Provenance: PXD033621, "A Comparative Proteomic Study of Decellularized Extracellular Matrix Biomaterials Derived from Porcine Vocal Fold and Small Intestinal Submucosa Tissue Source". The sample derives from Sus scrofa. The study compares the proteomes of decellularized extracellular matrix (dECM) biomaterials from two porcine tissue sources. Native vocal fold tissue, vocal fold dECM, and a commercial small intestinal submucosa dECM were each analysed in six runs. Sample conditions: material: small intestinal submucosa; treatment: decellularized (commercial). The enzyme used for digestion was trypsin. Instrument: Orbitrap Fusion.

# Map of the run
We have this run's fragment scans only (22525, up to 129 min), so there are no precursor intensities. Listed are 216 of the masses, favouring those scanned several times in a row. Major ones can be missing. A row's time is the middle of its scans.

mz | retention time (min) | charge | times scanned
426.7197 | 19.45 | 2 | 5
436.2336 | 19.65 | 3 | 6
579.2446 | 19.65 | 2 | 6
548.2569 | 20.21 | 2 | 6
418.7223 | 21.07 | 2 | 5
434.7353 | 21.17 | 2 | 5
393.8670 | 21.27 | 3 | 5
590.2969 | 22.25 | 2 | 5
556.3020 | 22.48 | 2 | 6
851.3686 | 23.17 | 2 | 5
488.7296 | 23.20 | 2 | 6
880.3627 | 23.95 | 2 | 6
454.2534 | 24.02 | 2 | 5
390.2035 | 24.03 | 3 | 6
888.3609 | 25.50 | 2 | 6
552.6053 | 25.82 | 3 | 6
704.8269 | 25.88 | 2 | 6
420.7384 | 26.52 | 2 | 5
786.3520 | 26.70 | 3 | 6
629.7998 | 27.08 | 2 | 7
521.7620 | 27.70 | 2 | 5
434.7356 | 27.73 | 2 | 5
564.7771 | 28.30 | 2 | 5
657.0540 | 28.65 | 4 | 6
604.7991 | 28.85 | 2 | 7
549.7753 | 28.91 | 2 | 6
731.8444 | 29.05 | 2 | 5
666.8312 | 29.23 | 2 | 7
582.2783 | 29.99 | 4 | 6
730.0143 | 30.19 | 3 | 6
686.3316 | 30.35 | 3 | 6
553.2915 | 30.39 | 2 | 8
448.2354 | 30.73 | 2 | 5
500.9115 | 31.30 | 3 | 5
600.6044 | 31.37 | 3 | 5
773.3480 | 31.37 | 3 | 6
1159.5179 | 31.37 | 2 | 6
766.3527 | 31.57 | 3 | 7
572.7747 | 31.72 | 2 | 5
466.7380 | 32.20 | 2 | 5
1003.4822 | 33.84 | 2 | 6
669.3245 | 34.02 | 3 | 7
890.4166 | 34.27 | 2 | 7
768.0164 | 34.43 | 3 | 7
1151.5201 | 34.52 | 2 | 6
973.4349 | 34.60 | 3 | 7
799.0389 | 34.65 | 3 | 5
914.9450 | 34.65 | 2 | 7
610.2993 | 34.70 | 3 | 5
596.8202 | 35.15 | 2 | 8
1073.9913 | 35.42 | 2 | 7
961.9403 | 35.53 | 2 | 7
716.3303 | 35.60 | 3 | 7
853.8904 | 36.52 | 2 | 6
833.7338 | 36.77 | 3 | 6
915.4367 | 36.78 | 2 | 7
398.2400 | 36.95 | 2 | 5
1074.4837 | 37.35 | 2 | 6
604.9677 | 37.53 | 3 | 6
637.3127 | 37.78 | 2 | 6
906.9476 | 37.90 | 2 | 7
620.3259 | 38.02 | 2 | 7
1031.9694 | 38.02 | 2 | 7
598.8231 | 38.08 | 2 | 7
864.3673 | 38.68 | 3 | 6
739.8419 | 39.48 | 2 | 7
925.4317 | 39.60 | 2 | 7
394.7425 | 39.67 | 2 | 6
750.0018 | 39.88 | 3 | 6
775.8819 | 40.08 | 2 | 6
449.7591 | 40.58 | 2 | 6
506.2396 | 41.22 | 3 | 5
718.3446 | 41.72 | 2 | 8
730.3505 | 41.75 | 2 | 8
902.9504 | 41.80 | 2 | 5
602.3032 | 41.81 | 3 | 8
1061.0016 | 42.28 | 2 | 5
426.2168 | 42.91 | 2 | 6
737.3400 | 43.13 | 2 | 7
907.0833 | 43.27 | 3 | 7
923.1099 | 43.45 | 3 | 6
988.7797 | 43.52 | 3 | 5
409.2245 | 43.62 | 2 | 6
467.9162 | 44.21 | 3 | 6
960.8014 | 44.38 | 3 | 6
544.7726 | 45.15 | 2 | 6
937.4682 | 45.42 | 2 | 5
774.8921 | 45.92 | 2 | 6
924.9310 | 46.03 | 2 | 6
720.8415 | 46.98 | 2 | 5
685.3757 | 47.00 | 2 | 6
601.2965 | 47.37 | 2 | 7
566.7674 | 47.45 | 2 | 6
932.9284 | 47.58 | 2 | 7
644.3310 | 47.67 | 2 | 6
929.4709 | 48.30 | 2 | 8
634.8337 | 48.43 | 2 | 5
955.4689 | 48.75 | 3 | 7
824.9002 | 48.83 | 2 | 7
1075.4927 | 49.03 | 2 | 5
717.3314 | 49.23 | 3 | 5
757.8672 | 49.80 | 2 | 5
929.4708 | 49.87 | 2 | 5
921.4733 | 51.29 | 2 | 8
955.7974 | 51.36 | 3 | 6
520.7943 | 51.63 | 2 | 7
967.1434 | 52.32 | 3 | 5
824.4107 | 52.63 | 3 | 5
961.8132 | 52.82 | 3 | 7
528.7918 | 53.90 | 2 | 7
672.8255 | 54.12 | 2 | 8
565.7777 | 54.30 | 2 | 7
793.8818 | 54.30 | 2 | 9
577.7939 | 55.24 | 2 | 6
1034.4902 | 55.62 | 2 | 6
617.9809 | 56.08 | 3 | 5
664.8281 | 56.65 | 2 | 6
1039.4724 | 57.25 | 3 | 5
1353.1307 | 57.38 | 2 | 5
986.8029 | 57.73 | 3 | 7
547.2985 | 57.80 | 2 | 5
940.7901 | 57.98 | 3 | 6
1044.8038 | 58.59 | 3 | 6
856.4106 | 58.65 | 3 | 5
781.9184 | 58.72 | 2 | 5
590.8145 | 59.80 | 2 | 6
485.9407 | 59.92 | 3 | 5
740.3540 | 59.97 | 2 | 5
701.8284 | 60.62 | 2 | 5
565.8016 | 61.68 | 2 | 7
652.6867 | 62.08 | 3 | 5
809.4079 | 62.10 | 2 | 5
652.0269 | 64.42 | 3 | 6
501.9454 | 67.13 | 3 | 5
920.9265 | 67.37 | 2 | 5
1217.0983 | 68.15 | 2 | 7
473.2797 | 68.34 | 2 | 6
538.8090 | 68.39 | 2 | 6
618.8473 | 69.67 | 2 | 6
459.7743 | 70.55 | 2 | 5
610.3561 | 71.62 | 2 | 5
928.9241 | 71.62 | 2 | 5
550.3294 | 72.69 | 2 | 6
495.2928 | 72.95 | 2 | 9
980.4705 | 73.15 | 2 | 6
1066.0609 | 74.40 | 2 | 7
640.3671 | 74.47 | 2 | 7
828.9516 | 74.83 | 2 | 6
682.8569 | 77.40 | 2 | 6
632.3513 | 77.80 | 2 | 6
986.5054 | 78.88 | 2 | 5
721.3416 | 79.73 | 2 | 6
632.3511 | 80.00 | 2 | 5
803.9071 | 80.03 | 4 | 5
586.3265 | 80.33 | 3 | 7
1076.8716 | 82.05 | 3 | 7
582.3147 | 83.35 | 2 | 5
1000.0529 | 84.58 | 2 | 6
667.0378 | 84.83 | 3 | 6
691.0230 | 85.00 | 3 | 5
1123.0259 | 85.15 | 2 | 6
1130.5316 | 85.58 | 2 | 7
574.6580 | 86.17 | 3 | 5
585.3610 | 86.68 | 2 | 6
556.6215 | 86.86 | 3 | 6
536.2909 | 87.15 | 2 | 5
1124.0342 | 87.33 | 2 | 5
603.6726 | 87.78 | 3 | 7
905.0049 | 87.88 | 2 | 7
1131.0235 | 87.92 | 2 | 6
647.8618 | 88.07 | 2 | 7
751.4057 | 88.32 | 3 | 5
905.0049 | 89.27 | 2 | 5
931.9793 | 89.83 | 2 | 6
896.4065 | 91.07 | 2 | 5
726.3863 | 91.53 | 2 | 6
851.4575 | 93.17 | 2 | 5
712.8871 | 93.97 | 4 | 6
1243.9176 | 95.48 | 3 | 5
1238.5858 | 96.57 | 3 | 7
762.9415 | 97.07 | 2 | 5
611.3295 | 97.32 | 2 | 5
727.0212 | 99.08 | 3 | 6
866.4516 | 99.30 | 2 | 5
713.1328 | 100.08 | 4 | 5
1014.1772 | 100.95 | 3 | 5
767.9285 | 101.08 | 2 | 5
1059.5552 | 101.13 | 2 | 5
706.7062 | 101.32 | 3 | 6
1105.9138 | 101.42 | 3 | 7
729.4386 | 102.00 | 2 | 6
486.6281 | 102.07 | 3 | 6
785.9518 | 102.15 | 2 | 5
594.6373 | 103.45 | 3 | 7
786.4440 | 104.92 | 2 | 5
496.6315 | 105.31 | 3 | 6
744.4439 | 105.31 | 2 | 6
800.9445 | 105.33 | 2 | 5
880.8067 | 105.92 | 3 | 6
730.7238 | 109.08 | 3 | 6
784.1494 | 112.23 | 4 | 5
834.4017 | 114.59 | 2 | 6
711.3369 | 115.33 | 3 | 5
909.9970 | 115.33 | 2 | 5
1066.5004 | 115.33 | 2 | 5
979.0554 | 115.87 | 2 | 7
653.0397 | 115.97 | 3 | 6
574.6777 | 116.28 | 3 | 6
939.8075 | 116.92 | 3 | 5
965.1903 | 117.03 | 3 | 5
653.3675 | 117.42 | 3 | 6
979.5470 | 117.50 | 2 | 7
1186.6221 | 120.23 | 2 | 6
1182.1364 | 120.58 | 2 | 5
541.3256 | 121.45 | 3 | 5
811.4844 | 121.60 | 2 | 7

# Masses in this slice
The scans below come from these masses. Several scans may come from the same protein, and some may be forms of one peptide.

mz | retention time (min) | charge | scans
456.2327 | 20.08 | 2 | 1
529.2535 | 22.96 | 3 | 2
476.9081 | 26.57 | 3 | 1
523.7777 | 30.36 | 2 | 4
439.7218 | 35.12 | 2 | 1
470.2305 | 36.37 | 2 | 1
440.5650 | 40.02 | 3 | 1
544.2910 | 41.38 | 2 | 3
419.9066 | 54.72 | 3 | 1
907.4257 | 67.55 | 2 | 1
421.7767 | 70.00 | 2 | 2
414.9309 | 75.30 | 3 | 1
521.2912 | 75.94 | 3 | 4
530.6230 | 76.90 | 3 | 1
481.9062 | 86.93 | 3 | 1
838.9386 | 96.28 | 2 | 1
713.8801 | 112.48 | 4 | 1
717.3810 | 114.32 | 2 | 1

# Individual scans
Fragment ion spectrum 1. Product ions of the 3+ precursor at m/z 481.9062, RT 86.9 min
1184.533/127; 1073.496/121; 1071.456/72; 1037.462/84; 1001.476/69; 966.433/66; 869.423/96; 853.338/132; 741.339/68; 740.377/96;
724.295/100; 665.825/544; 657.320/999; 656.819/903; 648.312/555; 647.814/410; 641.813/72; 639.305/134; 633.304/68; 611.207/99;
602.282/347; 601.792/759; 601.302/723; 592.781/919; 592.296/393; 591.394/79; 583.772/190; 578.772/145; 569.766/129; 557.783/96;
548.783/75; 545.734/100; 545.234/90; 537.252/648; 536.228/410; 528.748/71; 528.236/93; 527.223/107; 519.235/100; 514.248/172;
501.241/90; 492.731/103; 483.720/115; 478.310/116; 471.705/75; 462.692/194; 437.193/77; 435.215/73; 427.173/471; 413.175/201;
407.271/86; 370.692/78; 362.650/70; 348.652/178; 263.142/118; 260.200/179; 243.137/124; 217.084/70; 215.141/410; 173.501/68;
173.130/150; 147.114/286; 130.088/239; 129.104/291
Peptide call: IESLNEEIAFLK with a calcium ion in place of two protons (+37.947 Da); the site is not settled, low; alternatively IESLNEELAFLK and a calcium ion in place of two protons (+37.947 Da), position not fixed by the fragments, low
Protein: Desmin (DES, P02540)
Assignments (first sequence): 147.114 -> y1, 260.200 -> y2, 407.271 -> y3, 478.310 -> y4, 591.394 -> y5, 1001.476 -> y8, 501.241 -> y8^2, 557.783 -> y9^2, 601.302 -> y10^2, 665.825 -> y11^2, 243.137 -> b2, 724.295 -> b6, 853.338 -> b7, 966.433 -> b8, 1037.462 -> b9, 1184.533 -> b10, 129.104 -> y1-H2O, 130.088 -> y1-NH3, 869.423 -> y7-H2O, 435.215 -> y7-H2O^2, 492.731 -> y8-NH3^2, 548.783 -> y9-H2O^2, 592.296 -> y10-H2O^2, 592.781 -> y10-NH3^2, 656.819 -> y11-H2O^2, 215.141 -> a2, 217.084 -> internal ES, 657.320 -> y11-H2O^2 13C

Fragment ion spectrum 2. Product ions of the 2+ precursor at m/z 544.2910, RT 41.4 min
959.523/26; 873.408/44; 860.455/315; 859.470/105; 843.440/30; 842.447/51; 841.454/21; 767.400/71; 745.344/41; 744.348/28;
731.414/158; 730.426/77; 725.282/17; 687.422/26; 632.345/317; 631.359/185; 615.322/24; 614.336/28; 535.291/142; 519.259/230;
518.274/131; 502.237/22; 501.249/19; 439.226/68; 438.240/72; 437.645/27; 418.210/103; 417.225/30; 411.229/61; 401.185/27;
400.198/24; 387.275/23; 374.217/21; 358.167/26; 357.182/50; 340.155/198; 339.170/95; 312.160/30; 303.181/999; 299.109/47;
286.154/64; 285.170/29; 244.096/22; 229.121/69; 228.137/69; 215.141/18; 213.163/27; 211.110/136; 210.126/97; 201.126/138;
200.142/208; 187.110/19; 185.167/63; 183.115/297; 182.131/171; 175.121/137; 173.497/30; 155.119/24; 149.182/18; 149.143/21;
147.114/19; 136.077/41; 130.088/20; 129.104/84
Peptide call: QVEVLTN(deam)QR, high
Protein: Desmin (DES, P02540)
Assignments: 175.121 -> y1, 303.181 -> y2, 418.210 -> y3, 519.259 -> y4, 632.345 -> y5, 731.414 -> y6, 860.455 -> y7, 959.523 -> y8, 228.137 -> b2, 357.182 -> b3, 285.170 -> y2-H2O, 286.154 -> y2-NH3, 400.198 -> y3-H2O, 401.185 -> y3-NH3, 501.249 -> y4-H2O, 502.237 -> y4-NH3, 614.336 -> y5-H2O, 615.322 -> y5-NH3, 842.447 -> y7-H2O, 843.440 -> y7-NH3, 210.126 -> b2-H2O, 211.110 -> b2-NH3, 339.170 -> b3-H2O, 340.155 -> b3-NH3, 438.240 -> b4-H2O, 439.226 -> b4-NH3, 767.400 -> b7-H2O, 200.142 -> a2, 535.291 -> precursor-H2O^2, 185.167 -> internal VL-CO, 201.126 -> internal VE-CO, 213.163 -> internal VL, 215.141 -> internal LT, 229.121 -> internal VE, 244.096 -> internal N(deam)Q

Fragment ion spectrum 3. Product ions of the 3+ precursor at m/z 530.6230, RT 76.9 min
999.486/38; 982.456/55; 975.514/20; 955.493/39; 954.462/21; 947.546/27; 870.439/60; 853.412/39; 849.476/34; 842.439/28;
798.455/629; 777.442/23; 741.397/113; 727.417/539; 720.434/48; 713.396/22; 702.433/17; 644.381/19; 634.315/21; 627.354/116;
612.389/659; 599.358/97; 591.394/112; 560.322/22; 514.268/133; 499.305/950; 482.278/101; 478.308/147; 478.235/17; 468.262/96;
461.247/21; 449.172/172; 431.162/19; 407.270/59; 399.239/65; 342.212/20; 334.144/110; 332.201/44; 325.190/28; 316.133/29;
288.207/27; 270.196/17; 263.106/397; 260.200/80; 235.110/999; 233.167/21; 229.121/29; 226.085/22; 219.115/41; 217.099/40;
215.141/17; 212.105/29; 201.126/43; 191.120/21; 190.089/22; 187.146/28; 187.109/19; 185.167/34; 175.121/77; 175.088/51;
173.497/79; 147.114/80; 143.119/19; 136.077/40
Peptide call: RIES(fo)LNEEIAFLK, fairly high
Protein: Desmin (DES, P02540)
Assignments: 147.114 -> y1, 260.200 -> y2, 407.270 -> y3, 478.308 -> y4, 591.394 -> y5, 720.434 -> y6, 849.476 -> y7, 270.196 -> b2, 399.239 -> b3, 514.268 -> b4, 627.354 -> b5, 741.397 -> b6, 870.439 -> b7, 999.486 -> b8, 702.433 -> y6-H2O, 191.120 -> b3-H2O^2, 853.412 -> b7-NH3, 982.456 -> b8-NH3, 599.358 -> a5

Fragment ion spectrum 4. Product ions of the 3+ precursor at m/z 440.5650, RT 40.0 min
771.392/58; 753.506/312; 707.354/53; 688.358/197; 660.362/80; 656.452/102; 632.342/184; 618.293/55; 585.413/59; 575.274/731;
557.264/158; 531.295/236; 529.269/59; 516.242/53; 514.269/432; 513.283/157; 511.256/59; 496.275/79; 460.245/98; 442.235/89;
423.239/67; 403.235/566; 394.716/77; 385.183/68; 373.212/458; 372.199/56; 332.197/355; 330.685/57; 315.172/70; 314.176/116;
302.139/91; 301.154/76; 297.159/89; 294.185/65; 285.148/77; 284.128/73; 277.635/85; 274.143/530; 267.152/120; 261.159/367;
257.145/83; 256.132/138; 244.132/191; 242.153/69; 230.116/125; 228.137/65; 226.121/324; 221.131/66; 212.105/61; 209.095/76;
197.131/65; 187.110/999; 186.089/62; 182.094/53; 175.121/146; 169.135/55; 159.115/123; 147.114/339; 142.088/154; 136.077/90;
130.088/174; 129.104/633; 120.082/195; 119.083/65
Peptide call: SK(cm)VSDLTQAANK, medium
Protein: Desmin (DES, P02540), if the peptide is right
Assignments: 147.114 -> y1, 261.159 -> y2, 332.197 -> y3, 403.235 -> y4, 531.295 -> y5, 632.342 -> y6, 274.143 -> b2, 373.212 -> b3, 187.110 -> b3^2, 460.245 -> b4, 575.274 -> b5, 688.358 -> b6, 129.104 -> y1-H2O, 130.088 -> y1-NH3, 244.132 -> y2-NH3, 315.172 -> y3-NH3, 514.269 -> y5-NH3, 256.132 -> b2-H2O, 442.235 -> b4-H2O, 557.264 -> b5-H2O, 771.392 -> b7-H2O, 660.362 -> a6, 186.089 -> internal AN, 212.105 -> internal TQ-H2O, 230.116 -> internal TQ, 284.128 -> internal VSD-H2O, 301.154 -> internal TQA, 302.139 -> internal VSD

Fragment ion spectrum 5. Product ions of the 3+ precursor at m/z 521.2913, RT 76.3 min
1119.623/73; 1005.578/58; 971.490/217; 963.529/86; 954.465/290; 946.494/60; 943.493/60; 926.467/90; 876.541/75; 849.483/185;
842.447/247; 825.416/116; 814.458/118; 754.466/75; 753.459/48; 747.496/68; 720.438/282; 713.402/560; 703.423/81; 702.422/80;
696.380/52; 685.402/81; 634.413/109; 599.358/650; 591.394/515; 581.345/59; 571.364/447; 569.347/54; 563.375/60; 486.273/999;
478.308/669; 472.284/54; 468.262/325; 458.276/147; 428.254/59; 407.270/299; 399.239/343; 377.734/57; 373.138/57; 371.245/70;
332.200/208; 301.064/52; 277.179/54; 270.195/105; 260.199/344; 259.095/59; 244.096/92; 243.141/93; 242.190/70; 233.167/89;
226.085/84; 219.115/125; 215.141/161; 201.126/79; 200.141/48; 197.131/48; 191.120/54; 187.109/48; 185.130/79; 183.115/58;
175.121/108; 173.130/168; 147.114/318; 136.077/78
Compared with scan 3, this peptide measures about 28.00 Da lighter. Recurring here: that scan's b3, y1, y2, y3, y4, y5, y6 and y7. Shifted by that mass: that scan's b4 to 486.273, b5 to 599.358, b6 to 713.402, b7 to 842.447, b8 to 971.490.
Peptide call: RIESLNEEIAFLK, high
Protein: Desmin (DES, P02540)
Assignments: 147.114 -> y1, 260.199 -> y2, 407.270 -> y3, 478.308 -> y4, 591.394 -> y5, 720.438 -> y6, 849.483 -> y7, 963.529 -> y8, 270.195 -> b2, 399.239 -> b3, 486.273 -> b4, 599.358 -> b5, 713.402 -> b6, 842.447 -> b7, 971.490 -> b8, 242.190 -> y2-H2O, 702.422 -> y6-H2O, 946.494 -> y8-NH3, 191.120 -> b3-H2O^2, 468.262 -> b4-H2O, 581.345 -> b5-H2O, 696.380 -> b6-NH3, 825.416 -> b7-NH3, 954.465 -> b8-NH3, 371.245 -> a3, 458.276 -> a4, 571.364 -> a5, 943.493 -> a8, 173.130 -> internal SL-CO, 183.115 -> internal SL-H2O, 185.130 -> internal IA, 201.126 -> internal SL, 219.115 -> internal AF, 226.085 -> internal NE-H2O, 244.096 -> internal NE, 259.095 -> internal EE, 332.200 -> internal IAF, 373.138 -> internal NEE

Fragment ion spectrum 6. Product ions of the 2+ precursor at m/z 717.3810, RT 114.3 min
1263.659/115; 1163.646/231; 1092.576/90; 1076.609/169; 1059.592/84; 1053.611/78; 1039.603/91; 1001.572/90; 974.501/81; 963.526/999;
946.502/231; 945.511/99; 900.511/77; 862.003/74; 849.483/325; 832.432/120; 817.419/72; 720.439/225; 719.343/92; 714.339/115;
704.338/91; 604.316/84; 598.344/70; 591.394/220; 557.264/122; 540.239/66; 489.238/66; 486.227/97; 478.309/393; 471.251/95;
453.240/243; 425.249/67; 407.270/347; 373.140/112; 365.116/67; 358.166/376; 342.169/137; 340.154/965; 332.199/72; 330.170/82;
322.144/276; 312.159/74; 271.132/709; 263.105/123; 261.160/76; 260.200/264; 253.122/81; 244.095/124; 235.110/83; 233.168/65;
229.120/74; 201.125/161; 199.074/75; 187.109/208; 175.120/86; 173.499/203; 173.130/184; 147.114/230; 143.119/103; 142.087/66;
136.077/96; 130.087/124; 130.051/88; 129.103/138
Peptide call: (fo)-IESLNEEIAFLK, low; alternatively (fo)-IESLNEELAFLK, low
Protein: Desmin (DES, P02540)
Assignments (first sequence): 147.114 -> y1, 260.200 -> y2, 407.270 -> y3, 478.309 -> y4, 591.394 -> y5, 720.439 -> y6, 849.483 -> y7, 425.249 -> y7^2, 963.526 -> y8, 1076.609 -> y9, 1163.646 -> y10, 142.087 -> b1, 271.132 -> b2, 358.166 -> b3, 471.251 -> b4, 714.339 -> b6, 129.103 -> y1-H2O, 130.087 -> y1-NH3, 945.511 -> y8-H2O, 946.502 -> y8-NH3, 1059.592 -> y9-NH3, 253.122 -> b2-H2O, 340.154 -> b3-H2O, 453.240 -> b4-H2O, 330.170 -> a3, 173.130 -> internal SL-CO, 201.125 -> internal SL, 244.095 -> internal NE, 332.199 -> internal IAF, 373.140 -> internal NEE, 486.227 -> internal LNEE

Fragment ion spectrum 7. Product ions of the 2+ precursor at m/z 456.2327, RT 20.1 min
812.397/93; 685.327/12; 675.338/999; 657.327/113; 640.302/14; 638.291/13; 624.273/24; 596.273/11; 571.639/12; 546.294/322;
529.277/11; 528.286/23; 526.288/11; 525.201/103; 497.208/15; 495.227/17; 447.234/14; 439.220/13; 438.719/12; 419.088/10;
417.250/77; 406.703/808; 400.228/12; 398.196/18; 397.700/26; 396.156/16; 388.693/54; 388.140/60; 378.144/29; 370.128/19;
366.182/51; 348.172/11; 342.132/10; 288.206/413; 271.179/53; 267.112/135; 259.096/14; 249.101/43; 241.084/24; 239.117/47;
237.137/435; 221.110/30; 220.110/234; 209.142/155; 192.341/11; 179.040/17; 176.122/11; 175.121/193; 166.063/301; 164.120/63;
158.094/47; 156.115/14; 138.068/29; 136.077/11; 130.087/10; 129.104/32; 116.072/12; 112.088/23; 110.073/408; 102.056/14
Peptide call: VHEEEIR, high
Protein: Desmin (DES, P02540)
Assignments: 175.121 -> y1, 288.206 -> y2, 417.250 -> y3, 546.294 -> y4, 675.338 -> y5, 812.397 -> y6, 406.703 -> y6^2, 237.137 -> b2, 366.182 -> b3, 495.227 -> b4, 624.273 -> b5, 158.094 -> y1-NH3, 271.179 -> y2-NH3, 400.228 -> y3-NH3, 528.286 -> y4-H2O, 657.327 -> y5-H2O, 397.700 -> y6-H2O^2, 348.172 -> b3-H2O, 209.142 -> a2, 596.273 -> a5, 447.234 -> precursor-H2O^2, 239.117 -> internal HE-CO, 241.084 -> internal EE-H2O, 249.101 -> internal HE-H2O, 259.096 -> internal EE, 267.112 -> internal HE, 370.128 -> internal EEE-H2O, 378.144 -> internal HEE-H2O, 388.140 -> internal EEE, 396.156 -> internal HEE, 525.201 -> internal HEEE, 102.056 -> Imm-E, 110.073 -> Imm-H, 112.088 -> Imm-R-NH3, 176.122 -> y1 13C

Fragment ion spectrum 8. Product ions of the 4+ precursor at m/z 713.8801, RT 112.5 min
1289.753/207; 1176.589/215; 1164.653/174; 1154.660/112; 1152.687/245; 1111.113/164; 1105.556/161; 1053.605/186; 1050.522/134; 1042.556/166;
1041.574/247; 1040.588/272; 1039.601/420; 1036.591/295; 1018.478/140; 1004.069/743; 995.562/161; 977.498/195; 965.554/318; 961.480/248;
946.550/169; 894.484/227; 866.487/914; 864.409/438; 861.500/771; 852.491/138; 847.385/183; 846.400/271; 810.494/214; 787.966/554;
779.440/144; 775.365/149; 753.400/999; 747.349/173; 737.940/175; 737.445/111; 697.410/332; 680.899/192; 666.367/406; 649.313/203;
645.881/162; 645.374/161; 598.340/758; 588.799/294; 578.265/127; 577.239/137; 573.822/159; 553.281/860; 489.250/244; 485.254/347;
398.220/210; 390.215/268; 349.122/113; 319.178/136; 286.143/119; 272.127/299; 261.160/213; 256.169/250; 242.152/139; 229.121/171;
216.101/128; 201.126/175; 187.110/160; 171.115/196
Peptide call: GISNM(ox)LDVN(deam)GLFTLAHITQLVLSHNK, fairly high
Protein: Ras suppressor protein 1 (RSU1, A0A8D0RSJ5)
Assignments: 261.160 -> y2, 398.220 -> y3, 485.254 -> y4, 598.340 -> y5, 697.410 -> y6, 810.494 -> y7, 1039.601 -> y9, 1152.687 -> y10, 1289.753 -> y11, 645.374 -> y11^2, 680.899 -> y12^2, 737.445 -> y13^2, 787.966 -> y14^2, 861.500 -> y15^2, 946.550 -> y17^2, 1004.069 -> y18^2, 1053.605 -> y19^2, 1111.113 -> y20^2, 171.115 -> b2, 747.349 -> b7, 852.491 -> y15-H2O^2, 995.562 -> y18-NH3^2, 272.127 -> internal VN(deam)G, 286.143 -> internal N(deam)GL, 349.122 -> internal SNM(ox), 645.881 -> y11^2 13C, 737.940 -> y13^2 13C

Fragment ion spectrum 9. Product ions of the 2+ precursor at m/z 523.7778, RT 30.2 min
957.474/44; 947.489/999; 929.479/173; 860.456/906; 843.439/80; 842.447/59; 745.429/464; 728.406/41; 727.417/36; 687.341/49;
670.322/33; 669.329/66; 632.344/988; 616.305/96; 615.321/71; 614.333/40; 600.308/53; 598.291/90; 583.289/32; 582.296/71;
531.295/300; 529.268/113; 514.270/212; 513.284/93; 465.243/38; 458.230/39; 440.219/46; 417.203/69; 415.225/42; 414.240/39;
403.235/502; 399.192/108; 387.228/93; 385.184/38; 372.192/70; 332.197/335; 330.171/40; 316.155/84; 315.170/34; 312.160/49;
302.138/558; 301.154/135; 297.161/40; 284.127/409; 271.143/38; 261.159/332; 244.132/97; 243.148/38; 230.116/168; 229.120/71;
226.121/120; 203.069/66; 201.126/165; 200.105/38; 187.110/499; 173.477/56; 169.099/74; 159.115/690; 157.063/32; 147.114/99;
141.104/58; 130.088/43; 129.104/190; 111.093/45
Peptide call: VSDLTQAANK, high
Protein: Desmin (DES, P02540)
Assignments: 147.114 -> y1, 261.159 -> y2, 332.197 -> y3, 403.235 -> y4, 531.295 -> y5, 632.344 -> y6, 745.429 -> y7, 860.456 -> y8, 947.489 -> y9, 187.110 -> b2, 302.138 -> b3, 415.225 -> b4, 129.104 -> y1-H2O, 130.088 -> y1-NH3, 243.148 -> y2-H2O, 244.132 -> y2-NH3, 315.170 -> y3-NH3, 514.270 -> y5-NH3, 614.333 -> y6-H2O, 615.321 -> y6-NH3, 727.417 -> y7-H2O, 728.406 -> y7-NH3, 842.447 -> y8-H2O, 929.479 -> y9-H2O, 465.243 -> y9-H2O^2, 169.099 -> b2-H2O, 284.127 -> b3-H2O, 159.115 -> a2, 387.228 -> a4, 200.105 -> internal QA, 201.126 -> internal DL-CO, 203.069 -> internal SD, 229.120 -> internal DL, 230.116 -> internal TQ, 271.143 -> internal QAA, 301.154 -> internal TQA, 312.160 -> internal DLT-H2O, 316.155 -> internal SDL, 330.171 -> internal DLT, 372.192 -> internal TQAA, 414.240 -> internal LTQA, 417.203 -> internal SDLT, 458.230 -> internal DLTQ

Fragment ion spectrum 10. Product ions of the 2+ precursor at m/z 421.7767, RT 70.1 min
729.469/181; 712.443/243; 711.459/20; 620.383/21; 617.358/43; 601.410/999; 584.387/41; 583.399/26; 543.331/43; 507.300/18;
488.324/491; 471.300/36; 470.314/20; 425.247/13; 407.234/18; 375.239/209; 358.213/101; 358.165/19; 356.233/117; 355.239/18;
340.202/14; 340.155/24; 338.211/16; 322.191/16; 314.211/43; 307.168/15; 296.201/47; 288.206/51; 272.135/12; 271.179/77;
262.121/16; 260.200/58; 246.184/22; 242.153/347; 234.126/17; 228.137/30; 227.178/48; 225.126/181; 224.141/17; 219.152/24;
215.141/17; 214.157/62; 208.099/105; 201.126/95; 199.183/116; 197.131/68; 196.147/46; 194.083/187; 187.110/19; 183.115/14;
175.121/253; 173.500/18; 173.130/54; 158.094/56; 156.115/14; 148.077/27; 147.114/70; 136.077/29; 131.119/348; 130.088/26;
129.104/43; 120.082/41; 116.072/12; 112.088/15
Peptide call: LQILSLR, fairly high
Protein: Ras suppressor protein 1 (RSU1, A0A8D0RSJ5)
Assignments: 175.121 -> y1, 288.206 -> y2, 375.239 -> y3, 488.324 -> y4, 601.410 -> y5, 729.469 -> y6, 242.153 -> b2, 355.239 -> b3, 158.094 -> y1-NH3, 271.179 -> y2-NH3, 358.213 -> y3-NH3, 470.314 -> y4-H2O, 471.300 -> y4-NH3, 583.399 -> y5-H2O, 584.387 -> y5-NH3, 711.459 -> y6-H2O, 712.443 -> y6-NH3, 356.233 -> y6-H2O^2, 224.141 -> b2-H2O, 225.126 -> b2-NH3, 338.211 -> b3-NH3, 214.157 -> a2, 173.130 -> internal LS-CO, 183.115 -> internal LS-H2O, 199.183 -> internal IL-CO, 201.126 -> internal LS, 227.178 -> internal IL, 296.201 -> internal ILS-H2O, 314.211 -> internal ILS, 112.088 -> Imm-R-NH3

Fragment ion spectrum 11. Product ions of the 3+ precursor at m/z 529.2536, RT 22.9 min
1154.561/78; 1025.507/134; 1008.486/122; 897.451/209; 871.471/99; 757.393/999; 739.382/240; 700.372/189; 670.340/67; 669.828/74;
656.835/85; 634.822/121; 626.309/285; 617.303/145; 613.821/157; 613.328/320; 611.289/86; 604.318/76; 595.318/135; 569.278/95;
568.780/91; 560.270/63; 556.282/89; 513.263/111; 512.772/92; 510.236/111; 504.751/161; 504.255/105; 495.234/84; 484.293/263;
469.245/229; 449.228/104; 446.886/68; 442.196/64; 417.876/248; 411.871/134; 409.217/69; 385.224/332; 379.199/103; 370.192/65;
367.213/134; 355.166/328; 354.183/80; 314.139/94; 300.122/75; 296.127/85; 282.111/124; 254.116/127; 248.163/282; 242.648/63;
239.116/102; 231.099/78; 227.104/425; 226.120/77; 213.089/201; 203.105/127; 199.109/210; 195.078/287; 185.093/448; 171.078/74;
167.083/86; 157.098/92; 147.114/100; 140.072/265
Peptide call: ETSPEQR(cit)GSEVHTK, high
Protein: Desmin (DES, P02540)
Assignments: 147.114 -> y1, 248.163 -> y2, 385.224 -> y3, 484.293 -> y4, 242.648 -> y4^2, 700.372 -> y6, 757.393 -> y7, 379.199 -> y7^2, 634.822 -> y11^2, 231.099 -> b2, 367.213 -> y3-H2O, 739.382 -> y7-H2O, 370.192 -> y7-H2O^2, 897.451 -> y8-NH3, 449.228 -> y8-NH3^2, 1025.507 -> y9-NH3, 512.772 -> y9-H2O^2, 513.263 -> y9-NH3^2, 1154.561 -> y10-NH3, 626.309 -> y11-NH3^2, 669.828 -> y12-NH3^2, 213.089 -> b2-H2O, 300.122 -> b3-H2O, 203.105 -> a2, 157.098 -> internal SP-CO, 167.083 -> internal SP-H2O, 185.093 -> internal SP, 199.109 -> internal PE-CO, 227.104 -> internal PE, 239.116 -> internal HT, 296.127 -> internal SPE-H2O, 314.139 -> internal SPE, 355.166 -> internal PEQ, 442.196 -> internal SPEQ

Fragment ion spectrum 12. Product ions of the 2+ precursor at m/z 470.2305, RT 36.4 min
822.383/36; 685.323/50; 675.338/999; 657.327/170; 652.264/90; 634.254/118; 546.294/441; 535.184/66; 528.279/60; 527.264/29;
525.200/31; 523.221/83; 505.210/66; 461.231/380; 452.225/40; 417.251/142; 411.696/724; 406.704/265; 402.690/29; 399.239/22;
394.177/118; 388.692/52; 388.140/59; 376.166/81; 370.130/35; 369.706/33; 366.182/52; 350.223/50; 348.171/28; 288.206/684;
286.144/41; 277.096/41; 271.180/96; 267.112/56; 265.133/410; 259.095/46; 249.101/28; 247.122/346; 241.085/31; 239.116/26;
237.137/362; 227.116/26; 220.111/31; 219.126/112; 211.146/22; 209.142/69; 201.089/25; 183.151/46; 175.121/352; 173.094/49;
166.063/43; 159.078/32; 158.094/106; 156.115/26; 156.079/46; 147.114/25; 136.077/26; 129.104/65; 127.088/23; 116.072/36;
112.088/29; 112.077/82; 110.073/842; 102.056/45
Relative to scan 7, the neutral mass is about 28.00 Da heavier. Recurring here: that scan's y1, y2, y3, y4, y5 and y6^2. Moved by the same mass: that scan's b2 to 265.133, b3 to 394.177, b4 to 523.221, b5 to 652.264.
Peptide call: (fo)-VHEEEIR, fairly high
Protein: Desmin (DES, P02540)
Assignments: 175.121 -> y1, 288.206 -> y2, 417.251 -> y3, 546.294 -> y4, 675.338 -> y5, 406.704 -> y6^2, 265.133 -> b2, 394.177 -> b3, 523.221 -> b4, 652.264 -> b5, 158.094 -> y1-NH3, 271.180 -> y2-NH3, 399.239 -> y3-H2O, 528.279 -> y4-H2O, 657.327 -> y5-H2O, 247.122 -> b2-H2O, 376.166 -> b3-H2O, 505.210 -> b4-H2O, 634.254 -> b5-H2O, 237.137 -> a2, 366.182 -> a3, 461.231 -> precursor-H2O^2, 239.116 -> internal HE-CO, 241.085 -> internal EE-H2O, 249.101 -> internal HE-H2O, 259.095 -> internal EE, 267.112 -> internal HE, 370.130 -> internal EEE-H2O, 388.140 -> internal EEE, 525.200 -> internal HEEE, 102.056 -> Imm-E, 110.073 -> Imm-H, 112.088 -> Imm-R-NH3

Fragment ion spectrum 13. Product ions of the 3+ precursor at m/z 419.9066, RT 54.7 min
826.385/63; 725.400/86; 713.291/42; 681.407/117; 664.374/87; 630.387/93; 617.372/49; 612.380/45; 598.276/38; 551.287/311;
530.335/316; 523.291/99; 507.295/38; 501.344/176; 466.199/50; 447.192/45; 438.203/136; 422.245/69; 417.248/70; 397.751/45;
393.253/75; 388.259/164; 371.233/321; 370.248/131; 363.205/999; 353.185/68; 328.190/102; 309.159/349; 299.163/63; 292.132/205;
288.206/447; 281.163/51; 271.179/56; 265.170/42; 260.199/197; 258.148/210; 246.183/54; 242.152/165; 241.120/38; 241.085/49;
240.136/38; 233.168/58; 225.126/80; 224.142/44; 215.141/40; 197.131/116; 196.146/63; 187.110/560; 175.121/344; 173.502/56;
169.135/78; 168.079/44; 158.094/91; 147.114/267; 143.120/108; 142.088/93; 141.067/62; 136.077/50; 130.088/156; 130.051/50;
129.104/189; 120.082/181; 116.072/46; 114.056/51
Peptide call: AK(cm)LQEEIQLK, medium
Protein: Desmin (DES, P02540), if the peptide is right
Assignments: 147.114 -> y1, 260.199 -> y2, 388.259 -> y3, 501.344 -> y4, 630.387 -> y5, 258.148 -> b2, 371.233 -> b3, 129.104 -> y1-H2O, 130.088 -> y1-NH3, 370.248 -> y3-H2O, 612.380 -> y5-H2O, 240.136 -> b2-H2O, 241.120 -> b2-NH3

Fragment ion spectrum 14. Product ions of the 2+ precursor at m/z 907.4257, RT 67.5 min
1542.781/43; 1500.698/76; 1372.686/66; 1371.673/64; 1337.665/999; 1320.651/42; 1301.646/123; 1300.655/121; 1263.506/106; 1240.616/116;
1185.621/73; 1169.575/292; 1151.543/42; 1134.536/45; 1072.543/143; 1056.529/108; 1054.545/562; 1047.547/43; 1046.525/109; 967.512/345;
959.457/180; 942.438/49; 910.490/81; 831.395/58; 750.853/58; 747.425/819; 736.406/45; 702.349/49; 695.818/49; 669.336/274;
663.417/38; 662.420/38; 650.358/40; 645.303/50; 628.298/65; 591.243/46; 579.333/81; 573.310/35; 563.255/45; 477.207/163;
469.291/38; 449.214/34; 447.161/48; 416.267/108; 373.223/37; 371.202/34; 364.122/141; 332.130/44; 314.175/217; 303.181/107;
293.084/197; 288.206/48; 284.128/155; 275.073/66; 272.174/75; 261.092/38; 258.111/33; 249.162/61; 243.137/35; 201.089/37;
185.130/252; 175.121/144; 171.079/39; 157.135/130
Peptide call: LAEM(diox)PADSGYPAYLGAR, fairly high
Protein: V-type proton ATPase catalytic subunit A (ATP6V1A, Q29048)
Assignments: 175.121 -> y1, 303.181 -> y3, 416.267 -> y4, 579.333 -> y5, 747.425 -> y7, 910.490 -> y8, 967.512 -> y9, 1054.545 -> y10, 1169.575 -> y11, 1240.616 -> y12, 1337.665 -> y13, 669.336 -> y13^2, 1500.698 -> y14, 750.853 -> y14^2, 185.130 -> b2, 314.175 -> b3, 477.207 -> b4, 645.303 -> b6, 1320.651 -> y13-NH3, 157.135 -> a2, 449.214 -> a4, 201.089 -> internal AE, 261.092 -> internal M(diox)P, 275.073 -> internal EM(diox)-H2O, 284.128 -> internal PAD, 293.084 -> internal EM(diox), 332.130 -> internal M(diox)PA, 364.122 -> internal AEM(diox), 447.161 -> internal M(diox)PAD, 573.310 -> internal PAYLGA

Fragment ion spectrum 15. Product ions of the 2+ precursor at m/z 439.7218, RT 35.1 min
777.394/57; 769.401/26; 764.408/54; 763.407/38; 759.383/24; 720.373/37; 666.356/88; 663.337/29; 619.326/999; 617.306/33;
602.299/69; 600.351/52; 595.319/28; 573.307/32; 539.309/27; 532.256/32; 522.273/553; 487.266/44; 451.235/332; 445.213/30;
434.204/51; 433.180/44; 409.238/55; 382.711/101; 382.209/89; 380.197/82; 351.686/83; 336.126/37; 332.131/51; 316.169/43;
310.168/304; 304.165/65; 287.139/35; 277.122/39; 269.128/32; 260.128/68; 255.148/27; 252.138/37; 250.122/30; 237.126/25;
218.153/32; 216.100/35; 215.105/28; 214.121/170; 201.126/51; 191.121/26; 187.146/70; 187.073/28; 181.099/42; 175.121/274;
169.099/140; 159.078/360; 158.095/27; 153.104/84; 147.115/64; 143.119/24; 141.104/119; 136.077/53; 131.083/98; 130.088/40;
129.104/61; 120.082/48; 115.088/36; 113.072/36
Peptide call: TGTPAFER, high
Protein: Arachidonate 5-lipoxygenase-activating protein (ALOX5AP, P30356)
Assignments: 175.121 -> y1, 304.165 -> y2, 451.235 -> y3, 522.273 -> y4, 619.326 -> y5, 310.168 -> y5^2, 720.373 -> y6, 777.394 -> y7, 159.078 -> b2, 260.128 -> b3, 158.095 -> y1-NH3, 287.139 -> y2-NH3, 434.204 -> y3-NH3, 602.299 -> y5-NH3, 351.686 -> y6-H2O^2, 759.383 -> y7-H2O, 380.197 -> y7-H2O^2, 131.083 -> a2, 141.104 -> internal PA-CO, 169.099 -> internal PA, 277.122 -> internal FE, 316.169 -> internal PAF, 445.213 -> internal PAFE, 120.082 -> Imm-F

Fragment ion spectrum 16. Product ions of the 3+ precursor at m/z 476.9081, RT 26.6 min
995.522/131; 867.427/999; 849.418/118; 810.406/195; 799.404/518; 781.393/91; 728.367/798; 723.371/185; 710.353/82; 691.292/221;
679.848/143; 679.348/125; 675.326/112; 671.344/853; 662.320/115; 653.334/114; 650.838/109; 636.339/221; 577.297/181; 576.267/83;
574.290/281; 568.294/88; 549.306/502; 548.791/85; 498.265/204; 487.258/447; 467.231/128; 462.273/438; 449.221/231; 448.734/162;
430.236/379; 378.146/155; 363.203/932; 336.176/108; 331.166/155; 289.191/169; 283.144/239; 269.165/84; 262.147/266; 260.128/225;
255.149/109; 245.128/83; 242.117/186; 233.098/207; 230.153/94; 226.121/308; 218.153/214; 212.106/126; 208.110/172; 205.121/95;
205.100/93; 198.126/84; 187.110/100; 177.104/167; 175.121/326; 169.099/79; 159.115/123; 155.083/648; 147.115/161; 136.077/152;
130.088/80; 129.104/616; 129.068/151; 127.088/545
Peptide call: AGFGTKGSSSSVTSR, high
Protein: Desmin (DES, P02540)
Assignments: 175.121 -> y1, 363.203 -> y3, 462.273 -> y4, 549.306 -> y5, 636.339 -> y6, 723.371 -> y7, 810.406 -> y8, 867.427 -> y9, 995.522 -> y10, 498.265 -> y10^2, 548.791 -> y11^2, 577.297 -> y12^2, 650.838 -> y13^2, 679.348 -> y14^2, 129.068 -> b2, 245.128 -> y2-NH3, 849.418 -> y9-H2O, 568.294 -> y12-H2O^2, 679.848 -> y14^2 13C

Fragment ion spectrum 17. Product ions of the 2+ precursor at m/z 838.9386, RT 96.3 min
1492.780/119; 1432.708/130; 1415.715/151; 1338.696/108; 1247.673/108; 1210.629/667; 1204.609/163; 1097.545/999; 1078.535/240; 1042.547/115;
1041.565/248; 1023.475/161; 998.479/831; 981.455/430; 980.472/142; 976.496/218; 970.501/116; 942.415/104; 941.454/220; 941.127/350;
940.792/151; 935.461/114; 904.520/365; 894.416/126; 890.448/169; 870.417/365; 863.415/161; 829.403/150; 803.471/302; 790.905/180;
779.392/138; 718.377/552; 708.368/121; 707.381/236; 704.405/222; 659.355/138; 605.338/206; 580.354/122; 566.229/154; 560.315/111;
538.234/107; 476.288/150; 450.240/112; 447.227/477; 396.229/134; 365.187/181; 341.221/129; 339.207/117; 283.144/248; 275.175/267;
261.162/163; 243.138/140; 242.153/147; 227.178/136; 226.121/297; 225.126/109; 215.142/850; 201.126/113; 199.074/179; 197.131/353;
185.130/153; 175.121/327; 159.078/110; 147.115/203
Peptide call: LAGPQLVQM(diox)FIGDGAK, fairly high
Protein: 26S proteasome regulatory subunit 6A (PSMC3, A0A8D1K0X0)
Assignments: 147.115 -> y1, 275.175 -> y3, 447.227 -> y5, 560.315 -> y6, 707.381 -> y7, 870.417 -> y8, 998.479 -> y9, 1097.545 -> y10, 1210.629 -> y11, 1338.696 -> y12, 718.377 -> y13^2, 1492.780 -> y14, 185.130 -> b2, 242.153 -> b3, 339.207 -> b4, 580.354 -> b6, 201.126 -> y2-NH3, 980.472 -> y9-H2O, 981.455 -> y9-NH3, 450.240 -> b5-NH3, 226.121 -> internal AGP, 283.144 -> internal GPQ, 341.221 -> internal QLV, 396.229 -> internal GPQL

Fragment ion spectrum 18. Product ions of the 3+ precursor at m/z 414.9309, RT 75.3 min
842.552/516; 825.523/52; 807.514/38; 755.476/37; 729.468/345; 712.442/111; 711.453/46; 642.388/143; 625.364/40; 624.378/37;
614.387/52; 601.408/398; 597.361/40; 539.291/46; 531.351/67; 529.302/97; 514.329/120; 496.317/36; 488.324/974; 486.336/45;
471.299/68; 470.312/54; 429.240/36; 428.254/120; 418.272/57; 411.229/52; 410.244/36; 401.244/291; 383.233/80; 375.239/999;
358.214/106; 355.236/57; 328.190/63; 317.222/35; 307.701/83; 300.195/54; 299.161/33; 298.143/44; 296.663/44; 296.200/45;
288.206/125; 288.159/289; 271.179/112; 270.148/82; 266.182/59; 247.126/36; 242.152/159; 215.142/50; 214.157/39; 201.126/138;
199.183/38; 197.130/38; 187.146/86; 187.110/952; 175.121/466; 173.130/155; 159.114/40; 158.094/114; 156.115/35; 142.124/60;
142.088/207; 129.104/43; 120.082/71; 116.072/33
Compared with scan 10, the neutral mass is about 400.23 Da heavier. The peaks in common include that scan's y1, y2, y3, y4, y5 and y6. Shifted by that mass: that scan's b2 to 642.388 (b5 here), b3 to 755.476 (b6 here).
Peptide call: LTK(cm)LQILSLR, medium
Protein: Ras suppressor protein 1 (RSU1, A0A8D0RSJ5), if the peptide is right
Assignments: 175.121 -> y1, 288.206 -> y2, 375.239 -> y3, 488.324 -> y4, 601.408 -> y5, 729.468 -> y6, 842.552 -> y7, 215.142 -> b2, 401.244 -> b3, 201.126 -> b3^2, 514.329 -> b4, 642.388 -> b5, 755.476 -> b6, 158.094 -> y1-NH3, 271.179 -> y2-NH3, 358.214 -> y3-NH3, 470.312 -> y4-H2O, 471.299 -> y4-NH3, 711.453 -> y6-H2O, 712.442 -> y6-NH3, 825.523 -> y7-NH3, 197.130 -> b2-H2O, 383.233 -> b3-H2O, 496.317 -> b4-H2O, 624.378 -> b5-H2O, 625.364 -> b5-NH3, 187.146 -> a2, 486.336 -> a4, 214.157 -> internal LQ-CO, 242.152 -> internal LQ, 270.148 -> internal TK(cm)-H2O, 288.159 -> internal TK(cm), 300.195 -> internal K(cm)L, 355.236 -> internal LQI, 428.254 -> internal K(cm)LQ, 529.302 -> internal TK(cm)LQ

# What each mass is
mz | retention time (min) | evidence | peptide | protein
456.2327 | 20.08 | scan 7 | VHEEEIR | DES
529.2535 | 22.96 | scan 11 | ETSPEQR(cit)GSEVHTK | DES
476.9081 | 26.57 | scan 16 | AGFGTKGSSSSVTSR | DES
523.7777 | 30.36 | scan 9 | VSDLTQAANK | DES
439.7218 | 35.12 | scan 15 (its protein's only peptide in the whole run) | TGTPAFER | ALOX5AP (rests on one peptide)
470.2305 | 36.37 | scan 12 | (fo)-VHEEEIR | DES
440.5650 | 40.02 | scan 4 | SK(cm)VSDLTQAANK (uncertain) | DES, if the peptide is right
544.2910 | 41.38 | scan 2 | QVEVLTN(deam)QR | DES
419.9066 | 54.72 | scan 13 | AK(cm)LQEEIQLK (uncertain) | DES, if the peptide is right
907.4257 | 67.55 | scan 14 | LAEM(diox)PADSGYPAYLGAR | ATP6V1A
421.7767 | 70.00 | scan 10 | LQILSLR | RSU1
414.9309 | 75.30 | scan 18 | LTK(cm)LQILSLR (uncertain) | RSU1, if the peptide is right
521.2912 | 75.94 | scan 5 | RIESLNEEIAFLK | DES
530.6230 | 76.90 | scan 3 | RIES(fo)LNEEIAFLK | DES
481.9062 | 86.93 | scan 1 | IESLNEEIAFLK plus a calcium ion in place of two protons (+37.947 Da), site not determined (I or L uncertain) | DES
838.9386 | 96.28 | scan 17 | LAGPQLVQM(diox)FIGDGAK | PSMC3
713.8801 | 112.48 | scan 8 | GISNM(ox)LDVN(deam)GLFTLAHITQLVLSHNK | RSU1
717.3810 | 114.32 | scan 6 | (fo)-IESLNEEIAFLK (I or L uncertain) | DES

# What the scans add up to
- Scans 1, 2, 3, 5, 6, 7, 9, 11, 12 and 16: 7 peptides of Desmin (DES, P02540). These scans cover residues 38-52, 166-174, 229-241, 243-249, 301-310 and 431-444 of its 471 residues. Scans 4 and 13 may belong here too.
- Scans 8 and 10: 2 peptides of Ras suppressor protein 1 (RSU1, A0A8D0RSJ5). These scans cover residues 26-51 and 159-165 of its 281 residues. Scan 18 may belong here too.